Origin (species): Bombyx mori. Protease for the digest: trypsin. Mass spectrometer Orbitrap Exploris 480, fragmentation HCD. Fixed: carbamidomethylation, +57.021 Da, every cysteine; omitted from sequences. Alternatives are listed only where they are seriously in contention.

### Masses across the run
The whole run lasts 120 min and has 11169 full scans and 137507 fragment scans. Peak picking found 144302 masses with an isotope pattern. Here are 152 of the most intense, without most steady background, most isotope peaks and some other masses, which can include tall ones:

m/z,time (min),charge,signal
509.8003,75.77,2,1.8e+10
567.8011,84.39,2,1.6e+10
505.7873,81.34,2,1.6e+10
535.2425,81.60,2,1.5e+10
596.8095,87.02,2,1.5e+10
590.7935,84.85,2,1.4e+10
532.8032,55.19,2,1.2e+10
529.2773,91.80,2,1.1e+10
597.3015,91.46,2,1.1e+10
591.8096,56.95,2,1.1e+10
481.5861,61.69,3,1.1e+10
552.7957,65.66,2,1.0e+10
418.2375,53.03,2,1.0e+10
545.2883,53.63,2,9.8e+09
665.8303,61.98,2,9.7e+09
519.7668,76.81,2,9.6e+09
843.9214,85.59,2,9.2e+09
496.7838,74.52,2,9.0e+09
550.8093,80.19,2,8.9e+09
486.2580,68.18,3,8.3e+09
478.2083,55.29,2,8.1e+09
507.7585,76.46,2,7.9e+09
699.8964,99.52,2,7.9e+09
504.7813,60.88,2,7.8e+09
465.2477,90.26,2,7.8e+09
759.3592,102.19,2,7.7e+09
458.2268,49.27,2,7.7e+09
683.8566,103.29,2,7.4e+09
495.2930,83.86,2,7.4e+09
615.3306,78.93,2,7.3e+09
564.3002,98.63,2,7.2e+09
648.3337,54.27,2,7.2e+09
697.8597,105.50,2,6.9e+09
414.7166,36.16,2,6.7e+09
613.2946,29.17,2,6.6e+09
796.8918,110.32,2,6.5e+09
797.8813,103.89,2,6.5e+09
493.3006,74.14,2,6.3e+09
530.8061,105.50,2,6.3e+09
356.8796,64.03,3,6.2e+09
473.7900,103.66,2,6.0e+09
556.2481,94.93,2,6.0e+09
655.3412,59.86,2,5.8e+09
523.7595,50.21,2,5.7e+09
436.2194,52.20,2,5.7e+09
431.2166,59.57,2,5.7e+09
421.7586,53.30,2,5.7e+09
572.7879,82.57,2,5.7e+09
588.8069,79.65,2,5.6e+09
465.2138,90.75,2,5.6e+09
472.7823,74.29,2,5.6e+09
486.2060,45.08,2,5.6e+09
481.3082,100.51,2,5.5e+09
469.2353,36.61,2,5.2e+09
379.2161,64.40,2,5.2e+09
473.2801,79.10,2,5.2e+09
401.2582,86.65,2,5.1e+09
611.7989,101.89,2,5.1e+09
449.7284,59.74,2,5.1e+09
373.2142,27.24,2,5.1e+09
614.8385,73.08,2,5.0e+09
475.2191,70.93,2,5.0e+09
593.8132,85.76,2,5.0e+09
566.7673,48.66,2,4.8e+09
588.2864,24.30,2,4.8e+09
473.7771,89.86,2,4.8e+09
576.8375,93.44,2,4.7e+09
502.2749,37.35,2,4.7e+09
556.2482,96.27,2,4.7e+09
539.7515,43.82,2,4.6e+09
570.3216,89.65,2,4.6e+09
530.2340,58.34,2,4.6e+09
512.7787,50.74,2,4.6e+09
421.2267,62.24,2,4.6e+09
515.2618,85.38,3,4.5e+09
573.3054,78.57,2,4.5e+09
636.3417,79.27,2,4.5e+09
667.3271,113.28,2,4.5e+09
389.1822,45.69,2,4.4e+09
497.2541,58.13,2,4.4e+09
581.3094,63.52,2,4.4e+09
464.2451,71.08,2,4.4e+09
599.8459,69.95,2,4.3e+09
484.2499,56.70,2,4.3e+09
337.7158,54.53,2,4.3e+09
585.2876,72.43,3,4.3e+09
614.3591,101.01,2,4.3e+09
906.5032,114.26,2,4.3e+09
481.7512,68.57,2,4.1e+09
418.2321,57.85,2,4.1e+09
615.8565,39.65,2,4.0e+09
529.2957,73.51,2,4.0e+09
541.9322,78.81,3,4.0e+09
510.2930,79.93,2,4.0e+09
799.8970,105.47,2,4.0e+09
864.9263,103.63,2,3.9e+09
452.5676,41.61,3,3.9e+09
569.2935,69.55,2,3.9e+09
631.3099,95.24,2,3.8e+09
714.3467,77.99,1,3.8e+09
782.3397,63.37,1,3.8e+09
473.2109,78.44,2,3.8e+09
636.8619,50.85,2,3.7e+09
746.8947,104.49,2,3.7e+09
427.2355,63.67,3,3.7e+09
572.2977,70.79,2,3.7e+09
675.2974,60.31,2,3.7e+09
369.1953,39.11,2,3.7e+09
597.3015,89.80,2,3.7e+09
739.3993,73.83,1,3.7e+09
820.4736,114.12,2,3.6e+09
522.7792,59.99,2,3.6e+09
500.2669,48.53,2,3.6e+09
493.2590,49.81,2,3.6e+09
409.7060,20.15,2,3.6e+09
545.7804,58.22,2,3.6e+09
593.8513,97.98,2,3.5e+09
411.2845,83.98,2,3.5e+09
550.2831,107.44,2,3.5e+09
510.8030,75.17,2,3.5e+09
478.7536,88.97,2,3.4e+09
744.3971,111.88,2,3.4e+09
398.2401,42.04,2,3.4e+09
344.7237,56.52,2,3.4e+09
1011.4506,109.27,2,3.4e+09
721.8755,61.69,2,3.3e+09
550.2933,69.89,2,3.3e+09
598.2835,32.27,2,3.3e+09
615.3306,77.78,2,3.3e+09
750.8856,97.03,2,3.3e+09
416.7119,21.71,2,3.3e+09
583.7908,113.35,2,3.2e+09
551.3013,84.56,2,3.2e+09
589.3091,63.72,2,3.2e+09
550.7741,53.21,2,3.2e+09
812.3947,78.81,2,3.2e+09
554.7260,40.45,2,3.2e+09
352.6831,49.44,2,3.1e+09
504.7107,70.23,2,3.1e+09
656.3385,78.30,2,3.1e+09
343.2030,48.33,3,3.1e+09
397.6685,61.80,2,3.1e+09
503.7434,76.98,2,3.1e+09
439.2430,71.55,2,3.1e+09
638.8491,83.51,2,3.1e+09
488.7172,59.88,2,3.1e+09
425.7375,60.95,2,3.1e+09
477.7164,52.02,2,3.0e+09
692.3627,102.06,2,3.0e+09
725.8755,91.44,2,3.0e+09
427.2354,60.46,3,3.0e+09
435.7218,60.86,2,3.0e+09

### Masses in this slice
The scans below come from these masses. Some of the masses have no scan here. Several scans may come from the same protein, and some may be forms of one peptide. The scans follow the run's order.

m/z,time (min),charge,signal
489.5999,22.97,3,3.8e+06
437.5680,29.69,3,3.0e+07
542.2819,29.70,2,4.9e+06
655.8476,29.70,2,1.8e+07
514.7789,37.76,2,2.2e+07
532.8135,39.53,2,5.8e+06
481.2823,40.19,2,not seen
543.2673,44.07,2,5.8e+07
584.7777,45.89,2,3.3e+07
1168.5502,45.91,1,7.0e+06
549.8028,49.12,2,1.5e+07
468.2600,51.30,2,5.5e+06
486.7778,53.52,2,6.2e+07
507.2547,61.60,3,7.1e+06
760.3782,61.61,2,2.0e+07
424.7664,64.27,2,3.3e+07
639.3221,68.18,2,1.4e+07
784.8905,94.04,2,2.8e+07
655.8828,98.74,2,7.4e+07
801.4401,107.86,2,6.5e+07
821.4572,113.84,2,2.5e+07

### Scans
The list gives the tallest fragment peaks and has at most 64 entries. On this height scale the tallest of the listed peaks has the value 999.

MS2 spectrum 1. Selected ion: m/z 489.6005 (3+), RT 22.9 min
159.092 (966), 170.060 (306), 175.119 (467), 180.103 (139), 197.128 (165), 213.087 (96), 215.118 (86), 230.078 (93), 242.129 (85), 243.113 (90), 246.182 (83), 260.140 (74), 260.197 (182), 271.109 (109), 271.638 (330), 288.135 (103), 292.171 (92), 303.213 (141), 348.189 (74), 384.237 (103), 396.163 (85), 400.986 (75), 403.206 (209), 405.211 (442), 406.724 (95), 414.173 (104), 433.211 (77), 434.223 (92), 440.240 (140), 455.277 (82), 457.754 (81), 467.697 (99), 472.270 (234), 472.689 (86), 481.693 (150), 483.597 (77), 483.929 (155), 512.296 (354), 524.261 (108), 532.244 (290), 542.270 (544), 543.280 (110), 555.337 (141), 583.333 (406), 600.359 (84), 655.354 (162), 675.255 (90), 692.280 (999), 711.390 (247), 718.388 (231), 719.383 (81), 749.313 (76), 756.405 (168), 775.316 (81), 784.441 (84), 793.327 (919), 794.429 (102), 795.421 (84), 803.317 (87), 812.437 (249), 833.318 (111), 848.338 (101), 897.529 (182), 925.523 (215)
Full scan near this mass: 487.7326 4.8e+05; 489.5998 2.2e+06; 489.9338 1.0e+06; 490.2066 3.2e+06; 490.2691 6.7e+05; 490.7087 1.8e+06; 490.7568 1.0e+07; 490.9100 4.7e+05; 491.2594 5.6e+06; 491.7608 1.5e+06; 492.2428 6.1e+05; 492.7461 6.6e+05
Fragment annotation:
348.189	y4+
405.211	y5+
542.270	y6+
271.638	y6++
655.354	y7+
756.405	y8+
384.237	b3+
455.277	b4+
512.296	b5+
583.333	b6+
292.171	b6++
711.390	b7+
812.437	b8+
406.724	b8++
925.523	b9+
524.261	y6-H2O+
434.223	y9-NH3++
794.429	b8-H2O+
795.421	b8-NH3+
555.337	a6+
784.441	a8+
897.529	a9+
483.597	p-H2O+++
483.929	p-NH3+++
Match: RNLAGAQTIHGGGSK - firm

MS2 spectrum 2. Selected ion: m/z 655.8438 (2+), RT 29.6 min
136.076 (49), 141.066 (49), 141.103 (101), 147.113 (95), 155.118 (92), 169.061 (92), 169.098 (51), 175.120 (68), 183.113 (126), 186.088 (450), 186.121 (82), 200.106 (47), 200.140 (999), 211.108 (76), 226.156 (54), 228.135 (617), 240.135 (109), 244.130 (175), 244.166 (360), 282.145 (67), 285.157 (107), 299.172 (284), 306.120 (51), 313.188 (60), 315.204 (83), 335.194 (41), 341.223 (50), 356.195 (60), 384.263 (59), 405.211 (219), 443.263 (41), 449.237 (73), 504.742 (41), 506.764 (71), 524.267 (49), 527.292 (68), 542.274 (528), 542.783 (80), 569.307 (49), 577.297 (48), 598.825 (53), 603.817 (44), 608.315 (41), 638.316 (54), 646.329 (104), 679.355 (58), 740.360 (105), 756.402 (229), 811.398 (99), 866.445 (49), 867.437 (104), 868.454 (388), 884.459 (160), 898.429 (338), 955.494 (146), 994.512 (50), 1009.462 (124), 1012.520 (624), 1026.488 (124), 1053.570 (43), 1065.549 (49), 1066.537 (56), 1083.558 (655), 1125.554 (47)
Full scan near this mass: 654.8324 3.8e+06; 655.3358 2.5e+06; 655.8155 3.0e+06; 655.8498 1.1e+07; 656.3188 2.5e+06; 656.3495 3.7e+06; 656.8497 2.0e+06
Relative to scan 1, the neutral mass is about 156.11 Da lighter. Shared peaks include that scan's y5+, y6+ and y8+. Shifted by that mass: scan 1's b3+ to 228.135 (b2+ here), b4+ to 299.172 (b3+ here), b5+ to 356.195 (b4+ here).
Fragment annotation:
147.113	y1+
405.211	y5+
542.274	y6+
756.402	y8+
884.459	y9+
955.494	y10+
1012.520	y11+
506.764	y11++
1083.558	y12+
598.825	y13++
228.135	b2+
299.172	b3+
356.195	b4+
866.445	y9-H2O+
867.437	y9-NH3+
994.512	y11-H2O+
1065.549	y12-H2O+
1066.537	y12-NH3+
211.108	b2-NH3+
282.145	b3-NH3+
200.140	a2+
313.188	LAGA internal
Match: NLAGAQTIHGGGSK - firm

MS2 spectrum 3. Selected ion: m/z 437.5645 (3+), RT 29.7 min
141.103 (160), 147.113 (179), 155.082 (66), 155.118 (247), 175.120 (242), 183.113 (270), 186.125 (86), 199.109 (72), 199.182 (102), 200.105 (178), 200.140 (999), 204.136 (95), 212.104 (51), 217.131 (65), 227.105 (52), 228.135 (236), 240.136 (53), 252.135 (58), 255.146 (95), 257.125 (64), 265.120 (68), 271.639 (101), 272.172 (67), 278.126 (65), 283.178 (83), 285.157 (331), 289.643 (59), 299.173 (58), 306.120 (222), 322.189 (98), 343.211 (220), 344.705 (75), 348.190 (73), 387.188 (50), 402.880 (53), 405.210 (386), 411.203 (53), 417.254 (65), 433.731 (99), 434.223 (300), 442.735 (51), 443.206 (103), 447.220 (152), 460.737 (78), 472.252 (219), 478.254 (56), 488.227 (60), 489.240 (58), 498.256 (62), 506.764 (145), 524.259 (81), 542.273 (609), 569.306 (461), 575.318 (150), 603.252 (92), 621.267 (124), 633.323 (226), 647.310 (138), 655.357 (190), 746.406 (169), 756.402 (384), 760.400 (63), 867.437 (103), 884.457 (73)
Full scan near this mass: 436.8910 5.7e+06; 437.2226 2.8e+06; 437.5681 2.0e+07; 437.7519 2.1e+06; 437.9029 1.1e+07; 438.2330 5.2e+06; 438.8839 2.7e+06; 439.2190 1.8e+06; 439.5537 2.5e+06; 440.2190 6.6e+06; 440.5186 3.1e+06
Same neutral mass as scan 2, in a different charge state and at about the same time. Recurring here: that scan's b2+, b3+, y1+, y5+, y6+, y8+, y9+ and y11++.
Fragment annotation:
147.113	y1+
348.190	y4+
405.210	y5+
542.273	y6+
271.639	y6++
655.357	y7+
756.402	y8+
884.457	y9+
442.735	y9++
478.254	y10++
506.764	y11++
228.135	b2+
299.173	b3+
524.259	y6-H2O+
867.437	y9-NH3+
433.731	y9-H2O++
434.223	y9-NH3++
498.256	y11-NH3++
200.140	a2+
200.105	AQ internal
257.125	GAQ internal
Match: NLAGAQTIHGGGSK - firm

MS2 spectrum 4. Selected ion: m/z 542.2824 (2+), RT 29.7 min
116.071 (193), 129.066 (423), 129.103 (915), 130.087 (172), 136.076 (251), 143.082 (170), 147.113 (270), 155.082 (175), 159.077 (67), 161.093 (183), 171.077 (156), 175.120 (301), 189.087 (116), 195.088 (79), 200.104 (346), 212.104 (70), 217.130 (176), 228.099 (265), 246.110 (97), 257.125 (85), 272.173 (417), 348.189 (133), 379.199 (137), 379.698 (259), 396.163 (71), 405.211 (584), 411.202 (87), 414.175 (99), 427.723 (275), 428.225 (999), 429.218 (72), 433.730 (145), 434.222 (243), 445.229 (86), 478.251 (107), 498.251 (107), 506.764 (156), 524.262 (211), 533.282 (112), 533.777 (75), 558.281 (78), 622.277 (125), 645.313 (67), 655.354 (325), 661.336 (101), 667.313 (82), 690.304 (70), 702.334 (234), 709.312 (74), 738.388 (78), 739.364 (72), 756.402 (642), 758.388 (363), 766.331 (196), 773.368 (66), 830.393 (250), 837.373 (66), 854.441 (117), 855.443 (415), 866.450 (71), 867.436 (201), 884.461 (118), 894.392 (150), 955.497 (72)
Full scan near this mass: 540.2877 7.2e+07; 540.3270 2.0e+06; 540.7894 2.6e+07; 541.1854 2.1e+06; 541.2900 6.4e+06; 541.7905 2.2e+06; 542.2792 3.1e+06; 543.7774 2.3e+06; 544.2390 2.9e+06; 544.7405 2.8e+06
Against scan 3, the neutral mass is about 227.12 Da lighter. The two peak together, so the shorter may have broken off the longer in the ion source. Recurring here: that scan's y1+, y4+, y5+, y7+, y8+, y9+, y10++ and y11++.
Fragment annotation:
147.113	y1+
348.189	y4+
405.211	y5+
655.354	y7+
756.402	y8+
884.461	y9+
955.497	y10+
478.251	y10++
506.764	y11++
129.066	b2+
200.104	b3+
129.103	y1-H2O+
130.087	y1-NH3+
524.262	y6-H2O+
738.388	y8-H2O+
866.450	y9-H2O+
867.436	y9-NH3+
433.730	y9-H2O++
434.222	y9-NH3++
498.251	y11-NH3++
411.202	b5-H2O+
533.282	p-H2O++
257.125	GAQ internal
Match: AGAQTIHGGGSK - firm

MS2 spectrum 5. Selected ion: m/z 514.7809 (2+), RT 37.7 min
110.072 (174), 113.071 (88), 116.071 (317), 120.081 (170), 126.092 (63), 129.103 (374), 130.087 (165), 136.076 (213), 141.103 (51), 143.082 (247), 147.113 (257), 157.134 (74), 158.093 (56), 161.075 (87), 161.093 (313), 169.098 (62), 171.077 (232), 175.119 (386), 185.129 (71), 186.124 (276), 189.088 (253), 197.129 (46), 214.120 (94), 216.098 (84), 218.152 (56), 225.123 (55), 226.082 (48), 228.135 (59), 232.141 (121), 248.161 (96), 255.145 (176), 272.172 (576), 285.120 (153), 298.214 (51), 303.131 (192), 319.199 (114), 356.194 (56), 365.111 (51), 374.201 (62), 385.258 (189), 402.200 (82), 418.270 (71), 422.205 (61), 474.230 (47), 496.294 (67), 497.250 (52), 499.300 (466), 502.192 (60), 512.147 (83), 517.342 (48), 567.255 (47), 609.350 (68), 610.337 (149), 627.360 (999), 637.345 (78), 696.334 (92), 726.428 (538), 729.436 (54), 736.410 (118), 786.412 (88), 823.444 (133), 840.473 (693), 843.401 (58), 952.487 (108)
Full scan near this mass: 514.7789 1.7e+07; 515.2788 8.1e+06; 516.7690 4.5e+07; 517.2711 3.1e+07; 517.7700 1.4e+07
Fragment annotation:
175.119	y1+
272.172	y2+
385.258	y3+
499.300	y4+
627.360	y5+
726.428	y6+
840.473	y7+
189.088	b2+
303.131	b3+
402.200	b4+
158.093	y1-NH3+
255.145	y2-NH3+
610.337	y5-NH3+
823.444	y7-NH3+
171.077	b2-H2O+
285.120	b3-H2O+
161.093	a2+
186.124	NV-CO internal
214.120	NV internal
216.098	TN internal
228.135	VQ internal
356.194	QNL internal
Match: STNVQNLPR - firm

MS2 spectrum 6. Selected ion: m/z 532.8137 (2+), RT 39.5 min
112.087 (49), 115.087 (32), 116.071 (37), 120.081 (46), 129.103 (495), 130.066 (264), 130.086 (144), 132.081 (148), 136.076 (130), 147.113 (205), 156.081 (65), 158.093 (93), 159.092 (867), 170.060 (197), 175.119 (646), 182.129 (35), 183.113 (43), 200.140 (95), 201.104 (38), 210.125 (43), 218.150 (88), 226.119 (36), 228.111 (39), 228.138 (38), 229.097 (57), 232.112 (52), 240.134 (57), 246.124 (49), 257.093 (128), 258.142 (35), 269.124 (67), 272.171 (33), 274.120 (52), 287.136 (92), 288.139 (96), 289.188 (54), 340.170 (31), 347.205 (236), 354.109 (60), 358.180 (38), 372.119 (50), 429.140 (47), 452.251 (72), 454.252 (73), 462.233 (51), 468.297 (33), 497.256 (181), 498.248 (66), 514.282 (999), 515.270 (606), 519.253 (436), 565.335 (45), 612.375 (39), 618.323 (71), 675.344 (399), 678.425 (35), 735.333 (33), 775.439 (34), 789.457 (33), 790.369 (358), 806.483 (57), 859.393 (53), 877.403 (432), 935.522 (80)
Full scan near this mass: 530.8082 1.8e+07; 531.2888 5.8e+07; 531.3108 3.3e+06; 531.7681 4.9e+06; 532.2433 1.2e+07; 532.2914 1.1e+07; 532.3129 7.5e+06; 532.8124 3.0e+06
Fragment annotation:
147.113	y1+
218.150	y2+
289.188	y3+
452.251	y4+
565.335	y5+
678.425	y6+
806.483	y7+
935.522	y8+
612.375	b5+
775.439	b6+
129.103	y1-H2O+
130.086	y1-NH3+
200.140	y2-H2O+
789.457	y7-NH3+
240.134	b2-H2O+
136.076	immonium Y
Match: KEQLLYAAK picked at isotope +1 - good

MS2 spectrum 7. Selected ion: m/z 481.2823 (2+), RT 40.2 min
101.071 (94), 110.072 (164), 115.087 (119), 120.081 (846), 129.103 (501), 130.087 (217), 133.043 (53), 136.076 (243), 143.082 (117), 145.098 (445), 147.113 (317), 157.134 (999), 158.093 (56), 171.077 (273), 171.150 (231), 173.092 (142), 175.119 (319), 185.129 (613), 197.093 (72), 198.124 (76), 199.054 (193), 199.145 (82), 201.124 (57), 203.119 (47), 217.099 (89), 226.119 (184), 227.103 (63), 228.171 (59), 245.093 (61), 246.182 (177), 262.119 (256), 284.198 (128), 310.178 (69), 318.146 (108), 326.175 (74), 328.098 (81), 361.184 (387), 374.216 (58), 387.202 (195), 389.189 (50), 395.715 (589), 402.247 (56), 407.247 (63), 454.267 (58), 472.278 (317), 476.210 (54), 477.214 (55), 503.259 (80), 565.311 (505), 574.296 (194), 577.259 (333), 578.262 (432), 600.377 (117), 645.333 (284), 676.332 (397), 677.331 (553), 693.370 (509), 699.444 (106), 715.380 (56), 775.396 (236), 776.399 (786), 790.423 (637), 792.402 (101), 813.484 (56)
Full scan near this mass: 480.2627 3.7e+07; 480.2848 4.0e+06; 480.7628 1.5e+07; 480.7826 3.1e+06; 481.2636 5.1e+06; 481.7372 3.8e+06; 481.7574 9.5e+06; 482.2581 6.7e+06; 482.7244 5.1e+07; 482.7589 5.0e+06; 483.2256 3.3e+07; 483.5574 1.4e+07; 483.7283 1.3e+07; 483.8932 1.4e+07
Fragment annotation:
147.113	y1+
246.182	y2+
472.278	y4+
600.377	y5+
699.444	y6+
813.484	y7+
407.247	y7++
262.119	b2+
361.184	b3+
715.380	b6+
129.103	y1-H2O+
130.087	y1-NH3+
228.171	y2-H2O+
454.267	y4-H2O+
245.093	b2-NH3+
326.175	PEV internal
120.081	immonium F
Match: FNVKPEVK picked at isotope +1 - firm

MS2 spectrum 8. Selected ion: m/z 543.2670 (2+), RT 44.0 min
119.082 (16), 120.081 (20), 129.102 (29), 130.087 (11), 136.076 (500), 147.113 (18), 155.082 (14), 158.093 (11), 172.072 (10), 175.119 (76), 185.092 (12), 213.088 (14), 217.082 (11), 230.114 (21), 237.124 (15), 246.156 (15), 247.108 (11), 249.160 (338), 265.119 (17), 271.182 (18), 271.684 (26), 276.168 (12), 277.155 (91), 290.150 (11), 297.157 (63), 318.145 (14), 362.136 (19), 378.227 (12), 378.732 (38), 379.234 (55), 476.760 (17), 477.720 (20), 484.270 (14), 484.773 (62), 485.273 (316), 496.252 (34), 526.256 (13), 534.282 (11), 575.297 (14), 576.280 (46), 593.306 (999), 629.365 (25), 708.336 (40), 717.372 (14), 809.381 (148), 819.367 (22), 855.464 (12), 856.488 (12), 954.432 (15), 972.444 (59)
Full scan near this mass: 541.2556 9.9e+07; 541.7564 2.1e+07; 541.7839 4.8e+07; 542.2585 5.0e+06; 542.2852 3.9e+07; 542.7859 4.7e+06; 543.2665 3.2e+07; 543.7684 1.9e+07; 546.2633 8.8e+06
Fragment annotation:
175.119	y1+
276.168	y2+
496.252	y4+
593.306	y5+
297.157	y5++
708.336	y6+
809.381	y7+
972.444	y8+
277.155	b2+
158.093	y1-NH3+
575.297	y5-H2O+
576.280	y5-NH3+
954.432	y8-H2O+
477.720	y8-H2O++
249.160	a2+
155.082	PG internal
185.092	DP-CO internal
213.088	DP internal
217.082	TD internal
237.124	YT-CO internal
247.108	YT-H2O internal
265.119	YT internal
318.145	PGY internal
136.076	immonium Y
Match: LYTDPGYTR - firm

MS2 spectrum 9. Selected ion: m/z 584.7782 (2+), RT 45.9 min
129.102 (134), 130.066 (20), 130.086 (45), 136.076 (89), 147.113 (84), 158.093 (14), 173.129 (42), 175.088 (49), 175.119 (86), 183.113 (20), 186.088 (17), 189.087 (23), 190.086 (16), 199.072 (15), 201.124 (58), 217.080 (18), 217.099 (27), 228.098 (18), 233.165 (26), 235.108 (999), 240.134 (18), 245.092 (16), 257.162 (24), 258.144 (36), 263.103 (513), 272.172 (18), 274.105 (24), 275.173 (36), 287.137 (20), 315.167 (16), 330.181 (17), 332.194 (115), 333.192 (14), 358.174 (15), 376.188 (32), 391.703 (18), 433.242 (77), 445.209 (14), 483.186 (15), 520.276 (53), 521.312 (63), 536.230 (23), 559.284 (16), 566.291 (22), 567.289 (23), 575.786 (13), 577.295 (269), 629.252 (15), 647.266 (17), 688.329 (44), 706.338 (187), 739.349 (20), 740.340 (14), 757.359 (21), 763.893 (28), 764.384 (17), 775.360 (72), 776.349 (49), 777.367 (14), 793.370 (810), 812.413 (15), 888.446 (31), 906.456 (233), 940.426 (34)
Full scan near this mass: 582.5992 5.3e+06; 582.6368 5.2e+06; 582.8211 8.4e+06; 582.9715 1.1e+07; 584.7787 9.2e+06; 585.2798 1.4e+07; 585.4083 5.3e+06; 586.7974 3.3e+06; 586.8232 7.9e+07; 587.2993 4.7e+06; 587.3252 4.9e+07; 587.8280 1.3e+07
Fragment annotation:
147.113	y1+
275.173	y2+
332.194	y3+
433.242	y4+
520.276	y5+
577.295	y6+
706.338	y7+
793.370	y8+
906.456	y9+
263.103	b2+
376.188	b3+
129.102	y1-H2O+
130.086	y1-NH3+
257.162	y2-H2O+
258.144	y2-NH3+
315.167	y3-NH3+
559.284	y6-H2O+
688.329	y7-H2O+
775.360	y8-H2O+
776.349	y8-NH3+
888.446	y9-H2O+
245.092	b2-H2O+
358.174	b3-H2O+
445.209	b4-H2O+
235.108	a2+
158.093	GQ-CO internal
173.129	IS-CO internal
183.113	IS-H2O internal
186.088	GQ internal
189.087	ST internal
201.124	IS internal
274.105	SEG internal
287.137	TGQ internal
Match: DFISEGSTGQK - firm

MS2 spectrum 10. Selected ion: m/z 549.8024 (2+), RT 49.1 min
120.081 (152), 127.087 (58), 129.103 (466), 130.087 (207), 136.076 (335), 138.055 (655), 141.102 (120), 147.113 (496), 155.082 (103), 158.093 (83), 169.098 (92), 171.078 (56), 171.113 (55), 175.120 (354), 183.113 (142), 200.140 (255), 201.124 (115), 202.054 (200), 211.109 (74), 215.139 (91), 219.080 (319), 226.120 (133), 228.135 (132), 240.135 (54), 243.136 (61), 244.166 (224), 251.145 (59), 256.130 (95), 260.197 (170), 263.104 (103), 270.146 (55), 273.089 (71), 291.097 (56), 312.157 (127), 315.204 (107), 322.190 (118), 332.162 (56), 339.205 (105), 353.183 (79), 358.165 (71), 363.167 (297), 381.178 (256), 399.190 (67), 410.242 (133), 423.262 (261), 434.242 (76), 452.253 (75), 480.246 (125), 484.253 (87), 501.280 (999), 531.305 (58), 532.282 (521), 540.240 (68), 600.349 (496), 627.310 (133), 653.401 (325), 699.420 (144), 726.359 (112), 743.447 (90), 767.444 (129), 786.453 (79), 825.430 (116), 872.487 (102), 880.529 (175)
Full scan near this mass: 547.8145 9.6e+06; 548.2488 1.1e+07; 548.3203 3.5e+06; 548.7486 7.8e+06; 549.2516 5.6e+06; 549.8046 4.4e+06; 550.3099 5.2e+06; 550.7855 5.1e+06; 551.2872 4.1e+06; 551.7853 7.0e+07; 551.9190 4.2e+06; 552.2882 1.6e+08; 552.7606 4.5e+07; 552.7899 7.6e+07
Fragment annotation:
147.113	y1+
244.166	y2+
315.204	y3+
653.401	y6+
767.444	y7+
880.529	y8+
219.080	b2+
332.162	b3+
129.103	y1-H2O+
130.087	y1-NH3+
155.082	b2-CH4SO+
Match: AM[Oxidation]LNPQIAPK - firm

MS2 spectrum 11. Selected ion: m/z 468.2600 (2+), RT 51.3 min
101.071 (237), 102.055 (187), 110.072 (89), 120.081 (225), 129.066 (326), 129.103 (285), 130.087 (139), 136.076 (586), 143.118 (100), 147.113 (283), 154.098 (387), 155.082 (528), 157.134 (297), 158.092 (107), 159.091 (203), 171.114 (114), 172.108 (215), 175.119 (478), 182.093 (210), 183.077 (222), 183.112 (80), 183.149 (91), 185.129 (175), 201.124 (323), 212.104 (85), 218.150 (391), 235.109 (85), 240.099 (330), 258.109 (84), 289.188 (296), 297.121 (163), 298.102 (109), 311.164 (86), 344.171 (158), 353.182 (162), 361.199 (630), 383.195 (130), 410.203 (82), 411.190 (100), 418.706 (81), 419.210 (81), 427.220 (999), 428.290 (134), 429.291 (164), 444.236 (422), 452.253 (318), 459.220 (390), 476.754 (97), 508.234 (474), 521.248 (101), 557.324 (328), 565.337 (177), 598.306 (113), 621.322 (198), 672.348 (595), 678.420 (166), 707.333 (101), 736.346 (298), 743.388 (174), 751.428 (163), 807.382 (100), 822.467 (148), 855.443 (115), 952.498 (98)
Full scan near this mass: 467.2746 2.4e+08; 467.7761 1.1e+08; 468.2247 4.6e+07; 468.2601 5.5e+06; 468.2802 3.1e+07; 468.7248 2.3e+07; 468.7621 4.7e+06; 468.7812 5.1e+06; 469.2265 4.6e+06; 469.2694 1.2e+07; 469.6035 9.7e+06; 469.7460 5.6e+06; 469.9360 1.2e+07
Fragment annotation:
147.113	y1+
218.150	y2+
289.188	y3+
452.253	y4+
565.337	y5+
678.420	y6+
258.109	b2+
129.103	y1-H2O+
130.087	y1-NH3+
201.124	y2-NH3+
240.099	b2-H2O+
353.182	b3-H2O+
102.055	a1+
101.071	immonium Q
136.076	immonium Y
Match: EQLLYAAK - good
Probable second peptide in the scan: QADLM[Oxidation]WR [z=2] - y1+ 175.119, y2+ 361.199, y3+ 508.234, y4+ 621.322, y5+ 736.346, y6+ 807.382

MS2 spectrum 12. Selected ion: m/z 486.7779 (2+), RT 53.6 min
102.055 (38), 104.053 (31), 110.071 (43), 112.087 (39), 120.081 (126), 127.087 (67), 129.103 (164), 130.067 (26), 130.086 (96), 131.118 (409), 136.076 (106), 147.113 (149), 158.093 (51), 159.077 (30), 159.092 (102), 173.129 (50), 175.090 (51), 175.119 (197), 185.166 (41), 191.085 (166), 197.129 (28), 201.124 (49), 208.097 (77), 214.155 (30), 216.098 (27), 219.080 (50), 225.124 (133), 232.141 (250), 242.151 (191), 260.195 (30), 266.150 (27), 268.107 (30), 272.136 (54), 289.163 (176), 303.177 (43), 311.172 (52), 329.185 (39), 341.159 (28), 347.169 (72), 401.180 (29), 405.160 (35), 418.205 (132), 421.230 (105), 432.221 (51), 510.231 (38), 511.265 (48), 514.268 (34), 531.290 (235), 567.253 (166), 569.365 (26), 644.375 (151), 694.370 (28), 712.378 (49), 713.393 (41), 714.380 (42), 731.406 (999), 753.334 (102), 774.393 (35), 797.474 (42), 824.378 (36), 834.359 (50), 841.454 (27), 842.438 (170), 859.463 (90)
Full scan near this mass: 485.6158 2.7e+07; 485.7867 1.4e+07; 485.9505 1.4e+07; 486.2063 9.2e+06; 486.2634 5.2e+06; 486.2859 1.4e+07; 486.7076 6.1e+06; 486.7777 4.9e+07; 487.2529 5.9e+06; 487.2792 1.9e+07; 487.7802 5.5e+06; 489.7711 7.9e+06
Fragment annotation:
175.119	y1+
289.163	y2+
418.205	y3+
531.290	y4+
266.150	y4++
644.375	y5+
731.406	y6+
859.463	y7+
242.151	b2+
329.185	b3+
158.093	y1-NH3+
272.136	y2-NH3+
401.180	y3-NH3+
514.268	y4-NH3+
713.393	y6-H2O+
714.380	y6-NH3+
841.454	y7-H2O+
842.438	y7-NH3+
421.230	y7-H2O++
225.124	b2-NH3+
311.172	b3-H2O+
214.155	a2+
173.129	SL-CO internal
201.124	SL internal
216.098	QS internal
102.055	immonium E
112.087	immonium R-NH3
Match: LQSLLENR - firm

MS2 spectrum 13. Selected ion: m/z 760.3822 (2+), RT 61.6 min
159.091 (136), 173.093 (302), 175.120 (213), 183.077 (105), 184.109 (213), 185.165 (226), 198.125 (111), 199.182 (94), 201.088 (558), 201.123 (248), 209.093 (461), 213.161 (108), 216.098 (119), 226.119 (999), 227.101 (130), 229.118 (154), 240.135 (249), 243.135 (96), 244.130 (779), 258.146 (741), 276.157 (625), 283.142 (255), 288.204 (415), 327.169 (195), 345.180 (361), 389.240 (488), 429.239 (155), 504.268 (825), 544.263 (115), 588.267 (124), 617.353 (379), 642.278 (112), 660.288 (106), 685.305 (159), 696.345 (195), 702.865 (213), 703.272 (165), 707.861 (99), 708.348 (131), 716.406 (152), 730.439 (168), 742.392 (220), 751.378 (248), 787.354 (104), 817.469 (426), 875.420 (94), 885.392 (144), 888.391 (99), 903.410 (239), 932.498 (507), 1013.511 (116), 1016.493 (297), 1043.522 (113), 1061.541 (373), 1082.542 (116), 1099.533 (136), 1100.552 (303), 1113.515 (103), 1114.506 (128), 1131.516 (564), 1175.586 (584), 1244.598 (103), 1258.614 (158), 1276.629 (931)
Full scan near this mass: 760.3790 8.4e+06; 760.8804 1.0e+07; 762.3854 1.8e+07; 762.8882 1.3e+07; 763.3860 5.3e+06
Fragment annotation:
276.157	y2+
389.240	y3+
504.268	y4+
617.353	y5+
730.439	y6+
817.469	y7+
932.498	y8+
1061.541	y9+
1175.586	y10+
1276.629	y11+
702.865	y12++
244.130	b2+
345.180	b3+
588.267	b5+
903.410	b8+
1016.493	b9+
1131.516	b10+
1244.598	b11+
258.146	y2-H2O+
1043.522	y9-H2O+
1258.614	y11-H2O+
226.119	b2-H2O+
227.101	b2-NH3+
327.169	b3-H2O+
885.392	b8-H2O+
1113.515	b10-H2O+
875.420	a8+
751.378	p-H2O++
201.123	SL internal
216.098	TN internal
229.118	ID internal
243.135	IE internal
429.239	DSLI internal
Match: DKTNEDSLIDIEK - firm

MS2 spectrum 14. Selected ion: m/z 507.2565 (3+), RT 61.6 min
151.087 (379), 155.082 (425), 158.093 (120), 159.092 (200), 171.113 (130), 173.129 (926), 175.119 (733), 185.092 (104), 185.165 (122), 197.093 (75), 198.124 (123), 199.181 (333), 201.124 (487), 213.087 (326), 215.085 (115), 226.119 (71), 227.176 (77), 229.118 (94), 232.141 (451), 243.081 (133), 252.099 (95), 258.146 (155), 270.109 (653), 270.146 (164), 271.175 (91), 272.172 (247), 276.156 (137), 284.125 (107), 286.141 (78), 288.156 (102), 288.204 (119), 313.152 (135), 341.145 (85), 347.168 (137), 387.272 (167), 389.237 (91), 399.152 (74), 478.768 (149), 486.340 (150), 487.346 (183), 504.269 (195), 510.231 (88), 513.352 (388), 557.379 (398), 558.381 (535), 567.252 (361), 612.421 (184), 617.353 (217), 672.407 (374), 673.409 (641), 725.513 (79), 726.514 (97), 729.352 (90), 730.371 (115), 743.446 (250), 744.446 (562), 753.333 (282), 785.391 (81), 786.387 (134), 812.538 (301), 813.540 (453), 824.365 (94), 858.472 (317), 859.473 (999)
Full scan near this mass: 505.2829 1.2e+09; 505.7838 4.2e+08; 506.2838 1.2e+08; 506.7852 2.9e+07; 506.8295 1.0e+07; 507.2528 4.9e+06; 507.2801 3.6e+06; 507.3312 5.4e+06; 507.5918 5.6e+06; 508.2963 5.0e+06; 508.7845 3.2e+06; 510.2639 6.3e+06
The same neutral mass as scan 13, in a different charge state and at about the same time. Recurring here: scan 13's y2+, y3+, y4+ and y5+.
Fragment annotation:
276.156	y2+
389.237	y3+
504.269	y4+
617.353	y5+
258.146	y2-H2O+
226.119	b2-H2O+
Match: DKTNEDSLIDIEK - good

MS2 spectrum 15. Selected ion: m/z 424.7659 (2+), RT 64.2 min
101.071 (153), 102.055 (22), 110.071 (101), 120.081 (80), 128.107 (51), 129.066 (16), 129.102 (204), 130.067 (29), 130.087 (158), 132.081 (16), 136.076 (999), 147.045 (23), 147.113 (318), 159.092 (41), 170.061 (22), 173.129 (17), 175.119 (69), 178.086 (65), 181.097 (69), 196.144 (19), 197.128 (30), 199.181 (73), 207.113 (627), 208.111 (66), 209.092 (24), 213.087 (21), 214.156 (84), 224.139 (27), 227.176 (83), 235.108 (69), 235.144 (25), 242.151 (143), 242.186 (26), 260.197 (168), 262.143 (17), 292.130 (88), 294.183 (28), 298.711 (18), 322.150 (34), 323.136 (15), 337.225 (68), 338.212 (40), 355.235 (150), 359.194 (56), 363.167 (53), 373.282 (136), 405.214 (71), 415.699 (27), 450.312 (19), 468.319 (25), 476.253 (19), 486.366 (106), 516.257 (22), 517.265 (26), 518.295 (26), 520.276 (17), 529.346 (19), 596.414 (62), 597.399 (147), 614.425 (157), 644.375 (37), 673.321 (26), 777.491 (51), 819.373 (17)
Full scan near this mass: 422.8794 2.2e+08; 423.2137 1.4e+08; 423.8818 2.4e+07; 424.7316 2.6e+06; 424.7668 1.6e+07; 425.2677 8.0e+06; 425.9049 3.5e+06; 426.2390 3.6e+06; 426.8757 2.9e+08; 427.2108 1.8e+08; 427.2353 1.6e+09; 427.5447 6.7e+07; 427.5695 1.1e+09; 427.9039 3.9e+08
Fragment annotation:
147.113	y1+
260.197	y2+
373.282	y3+
486.366	y4+
614.425	y5+
777.491	y6+
235.108	b2+
363.167	b3+
476.253	b4+
129.102	y1-H2O+
130.087	y1-NH3+
242.186	y2-H2O+
597.399	y5-NH3+
207.113	a2+
199.181	IL-CO internal
214.156	QI-CO internal
227.176	IL internal
242.151	QI internal
292.130	YQ internal
355.235	QIL internal
405.214	YQI internal
468.319	QILI internal
518.295	YQIL internal
101.071	immonium Q
136.076	immonium Y
Match: AYQILIK - firm

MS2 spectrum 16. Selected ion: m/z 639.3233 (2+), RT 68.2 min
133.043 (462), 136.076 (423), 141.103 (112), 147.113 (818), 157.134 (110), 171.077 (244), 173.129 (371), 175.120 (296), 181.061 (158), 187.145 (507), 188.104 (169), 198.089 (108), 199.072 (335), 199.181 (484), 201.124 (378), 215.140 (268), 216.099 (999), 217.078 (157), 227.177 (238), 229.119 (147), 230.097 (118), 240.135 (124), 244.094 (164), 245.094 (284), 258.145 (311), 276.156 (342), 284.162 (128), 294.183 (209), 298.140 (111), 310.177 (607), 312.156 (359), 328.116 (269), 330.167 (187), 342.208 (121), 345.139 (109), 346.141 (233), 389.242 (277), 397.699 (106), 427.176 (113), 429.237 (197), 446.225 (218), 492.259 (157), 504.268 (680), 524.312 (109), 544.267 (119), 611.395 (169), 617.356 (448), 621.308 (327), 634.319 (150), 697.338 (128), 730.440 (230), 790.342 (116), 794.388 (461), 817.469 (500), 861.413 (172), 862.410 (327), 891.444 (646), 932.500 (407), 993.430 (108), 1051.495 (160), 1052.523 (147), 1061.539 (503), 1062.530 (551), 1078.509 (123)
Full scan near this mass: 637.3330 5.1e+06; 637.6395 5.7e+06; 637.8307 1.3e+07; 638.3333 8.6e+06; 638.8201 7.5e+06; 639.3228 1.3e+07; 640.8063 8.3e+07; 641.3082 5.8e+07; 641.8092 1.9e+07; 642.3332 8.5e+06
Fragment annotation:
147.113	y1+
276.156	y2+
389.242	y3+
504.268	y4+
617.356	y5+
730.440	y6+
817.469	y7+
932.500	y8+
1061.539	y9+
216.099	b2+
345.139	b3+
258.145	y2-H2O+
198.089	b2-H2O+
199.072	b2-NH3+
328.116	b3-NH3+
188.104	a2+
429.237	DSLI internal
Match: TNEDSLIDIEK picked at isotope +1 - good

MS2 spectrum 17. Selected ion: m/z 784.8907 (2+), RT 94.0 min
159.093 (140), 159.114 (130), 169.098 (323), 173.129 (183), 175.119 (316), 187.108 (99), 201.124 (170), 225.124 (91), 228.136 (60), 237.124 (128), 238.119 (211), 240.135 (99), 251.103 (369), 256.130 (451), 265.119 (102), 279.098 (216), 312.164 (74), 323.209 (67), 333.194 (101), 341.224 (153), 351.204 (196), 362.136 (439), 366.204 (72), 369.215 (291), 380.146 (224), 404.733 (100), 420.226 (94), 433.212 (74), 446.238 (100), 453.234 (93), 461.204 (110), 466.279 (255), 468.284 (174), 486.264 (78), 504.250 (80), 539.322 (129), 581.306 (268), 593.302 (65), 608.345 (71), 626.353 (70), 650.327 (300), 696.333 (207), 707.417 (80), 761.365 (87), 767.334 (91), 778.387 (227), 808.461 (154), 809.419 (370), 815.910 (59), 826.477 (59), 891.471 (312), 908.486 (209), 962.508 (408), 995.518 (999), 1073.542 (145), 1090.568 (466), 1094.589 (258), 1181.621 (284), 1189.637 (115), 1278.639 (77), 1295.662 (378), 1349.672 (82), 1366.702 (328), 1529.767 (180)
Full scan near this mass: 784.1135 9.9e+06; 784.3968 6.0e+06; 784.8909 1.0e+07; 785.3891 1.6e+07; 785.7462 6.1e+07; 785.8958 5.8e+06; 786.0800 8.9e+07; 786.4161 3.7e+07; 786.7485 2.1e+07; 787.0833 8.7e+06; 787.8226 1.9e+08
Fragment annotation:
175.119	y1+
446.238	y4+
593.302	y5+
650.327	y6+
778.387	y7+
891.471	y8+
962.508	y9+
1090.568	y10+
1189.637	y11+
279.098	b2+
380.146	b3+
761.365	y7-NH3+
1073.542	y10-NH3+
362.136	b3-H2O+
461.204	b4-H2O+
251.103	a2+
Match: DYTVQALQGFGVDR - firm

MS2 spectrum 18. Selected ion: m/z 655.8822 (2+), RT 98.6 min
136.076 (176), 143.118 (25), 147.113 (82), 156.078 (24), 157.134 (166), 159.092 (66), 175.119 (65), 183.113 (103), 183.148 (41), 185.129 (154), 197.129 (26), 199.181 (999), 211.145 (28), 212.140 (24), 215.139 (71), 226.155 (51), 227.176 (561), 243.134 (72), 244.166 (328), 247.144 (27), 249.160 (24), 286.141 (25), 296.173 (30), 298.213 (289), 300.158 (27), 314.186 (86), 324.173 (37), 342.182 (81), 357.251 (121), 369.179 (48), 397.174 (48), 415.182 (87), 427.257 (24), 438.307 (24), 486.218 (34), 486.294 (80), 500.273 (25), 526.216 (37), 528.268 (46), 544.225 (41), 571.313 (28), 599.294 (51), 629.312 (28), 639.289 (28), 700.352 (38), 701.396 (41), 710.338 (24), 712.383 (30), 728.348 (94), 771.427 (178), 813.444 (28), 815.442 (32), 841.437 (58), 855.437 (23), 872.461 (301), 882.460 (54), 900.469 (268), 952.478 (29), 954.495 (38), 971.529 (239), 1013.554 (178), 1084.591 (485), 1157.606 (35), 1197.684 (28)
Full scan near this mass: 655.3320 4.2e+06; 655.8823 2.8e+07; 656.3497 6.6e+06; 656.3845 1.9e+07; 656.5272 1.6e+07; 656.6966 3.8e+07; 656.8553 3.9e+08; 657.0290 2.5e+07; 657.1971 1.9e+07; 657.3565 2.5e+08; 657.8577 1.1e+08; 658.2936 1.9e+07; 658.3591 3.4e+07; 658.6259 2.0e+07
Fragment annotation:
147.113	y1+
244.166	y2+
357.251	y3+
486.294	y4+
771.427	y7+
900.469	y8+
1013.554	y9+
1084.591	y10+
1197.684	y11+
227.176	b2+
298.213	b3+
712.383	b7+
226.155	y2-H2O+
882.460	y8-H2O+
199.181	a2+
157.134	IA-CO internal
183.148	LP-CO internal
185.129	IA internal
211.145	LP internal
215.139	LE-CO internal
243.134	LE internal
286.141	N[Deamidated]GI internal
300.158	GIE internal
415.182	LEN[Deamidated]G internal
427.257	IALE internal
Match: LIALEN[Deamidated]GIELPK - good

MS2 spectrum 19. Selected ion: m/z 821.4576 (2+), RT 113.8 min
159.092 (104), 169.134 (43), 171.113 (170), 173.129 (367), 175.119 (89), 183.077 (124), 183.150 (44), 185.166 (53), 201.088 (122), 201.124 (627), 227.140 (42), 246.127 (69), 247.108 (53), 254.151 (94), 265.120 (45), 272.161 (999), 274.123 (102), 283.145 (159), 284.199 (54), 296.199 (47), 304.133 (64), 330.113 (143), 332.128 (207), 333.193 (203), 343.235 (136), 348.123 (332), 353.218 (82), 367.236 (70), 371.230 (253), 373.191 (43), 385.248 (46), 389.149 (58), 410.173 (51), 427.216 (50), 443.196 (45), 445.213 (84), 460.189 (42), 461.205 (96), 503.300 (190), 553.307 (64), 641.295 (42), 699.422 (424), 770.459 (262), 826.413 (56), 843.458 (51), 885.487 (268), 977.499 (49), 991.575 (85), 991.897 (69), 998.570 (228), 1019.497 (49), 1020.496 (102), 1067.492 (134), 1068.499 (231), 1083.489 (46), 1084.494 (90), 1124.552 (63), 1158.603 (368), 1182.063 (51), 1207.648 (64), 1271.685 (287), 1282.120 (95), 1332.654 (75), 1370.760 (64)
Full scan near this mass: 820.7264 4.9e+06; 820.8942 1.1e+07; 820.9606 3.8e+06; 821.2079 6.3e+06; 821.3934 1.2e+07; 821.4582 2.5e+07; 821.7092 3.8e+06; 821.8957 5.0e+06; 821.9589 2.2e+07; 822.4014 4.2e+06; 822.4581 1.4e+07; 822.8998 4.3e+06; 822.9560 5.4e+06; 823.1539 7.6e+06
Fragment annotation:
333.193	y2+
503.300	y4+
699.422	y6+
770.459	y7+
885.487	y8+
998.570	y9+
1158.603	y10+
1271.685	y11+
1370.760	y12+
201.124	b2+
272.161	b3+
371.230	b4+
254.151	b3-H2O+
353.218	b4-H2O+
173.129	a2+
343.235	a4+
171.113	AV internal
246.127	LC-CO internal
274.123	LC internal
284.199	LAV internal
367.236	PVGL internal
373.191	VLC internal
389.149	CLD internal
460.189	CLDA internal
159.092	immonium W
Match: SLAVLCLDAPVGLWK - firm

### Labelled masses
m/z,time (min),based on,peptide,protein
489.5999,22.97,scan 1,RNLAGAQTIHGGGSK,Choline/carnitine acyltransferase domain-containing protein (A0A8R2ASD8)
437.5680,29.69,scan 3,NLAGAQTIHGGGSK,Choline/carnitine acyltransferase domain-containing protein (A0A8R2ASD8)
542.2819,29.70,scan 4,AGAQTIHGGGSK,Choline/carnitine acyltransferase domain-containing protein (A0A8R2ASD8)
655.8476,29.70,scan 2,NLAGAQTIHGGGSK,Choline/carnitine acyltransferase domain-containing protein (A0A8R2ASD8)
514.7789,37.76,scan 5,STNVQNLPR,Choline/carnitine acyltransferase domain-containing protein (A0A8R2ASD8)
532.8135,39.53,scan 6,KEQLLYAAK picked at isotope +1,Choline/carnitine acyltransferase domain-containing protein (A0A8R2ASD8)
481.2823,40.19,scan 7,FNVKPEVK picked at isotope +1,Choline/carnitine acyltransferase domain-containing protein (A0A8R2ASD8)
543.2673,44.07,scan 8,LYTDPGYTR,Choline/carnitine acyltransferase domain-containing protein (A0A8R2ASD8)
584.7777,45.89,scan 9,DFISEGSTGQK,Choline/carnitine acyltransferase domain-containing protein (A0A8R2ASD8)
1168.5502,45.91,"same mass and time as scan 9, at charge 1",DFISEGSTGQK,Choline/carnitine acyltransferase domain-containing protein (A0A8R2ASD8)
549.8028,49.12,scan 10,AM[Oxidation]LNPQIAPK,Choline/carnitine acyltransferase domain-containing protein (A0A8R2ASD8)
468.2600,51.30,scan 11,EQLLYAAK,Choline/carnitine acyltransferase domain-containing protein (A0A8R2ASD8)
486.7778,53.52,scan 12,LQSLLENR,Choline/carnitine acyltransferase domain-containing protein (A0A8R2ASD8)
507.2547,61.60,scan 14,DKTNEDSLIDIEK,Choline/carnitine acyltransferase domain-containing protein (A0A8R2ASD8)
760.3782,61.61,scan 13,DKTNEDSLIDIEK,Choline/carnitine acyltransferase domain-containing protein (A0A8R2ASD8)
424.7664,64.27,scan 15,AYQILIK,Choline/carnitine acyltransferase domain-containing protein (A0A8R2ASD8)
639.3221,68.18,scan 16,TNEDSLIDIEK picked at isotope +1,Choline/carnitine acyltransferase domain-containing protein (A0A8R2ASD8)
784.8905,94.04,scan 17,DYTVQALQGFGVDR,Choline/carnitine acyltransferase domain-containing protein (A0A8R2ASD8)
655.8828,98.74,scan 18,LIALEN[Deamidated]GIELPK,Choline/carnitine acyltransferase domain-containing protein (A0A8R2ASD8)
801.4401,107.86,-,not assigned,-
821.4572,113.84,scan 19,SLAVLCLDAPVGLWK,Choline/carnitine acyltransferase domain-containing protein (A0A8R2ASD8)

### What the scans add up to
- Scans 1, 2, 3, 4, 5, 6, 7, 8, 9, 10, 11, 12, 13, 14, 15, 16, 17, 18 and 19: 17 peptides of Choline/carnitine acyltransferase domain-containing protein (A0A8R2ASD8). These scans cover residues 116-124, 159-177, 220-228, 344-378, 386-400, 468-475, 566-575, 590-603 and 610-630 of its 711 residues.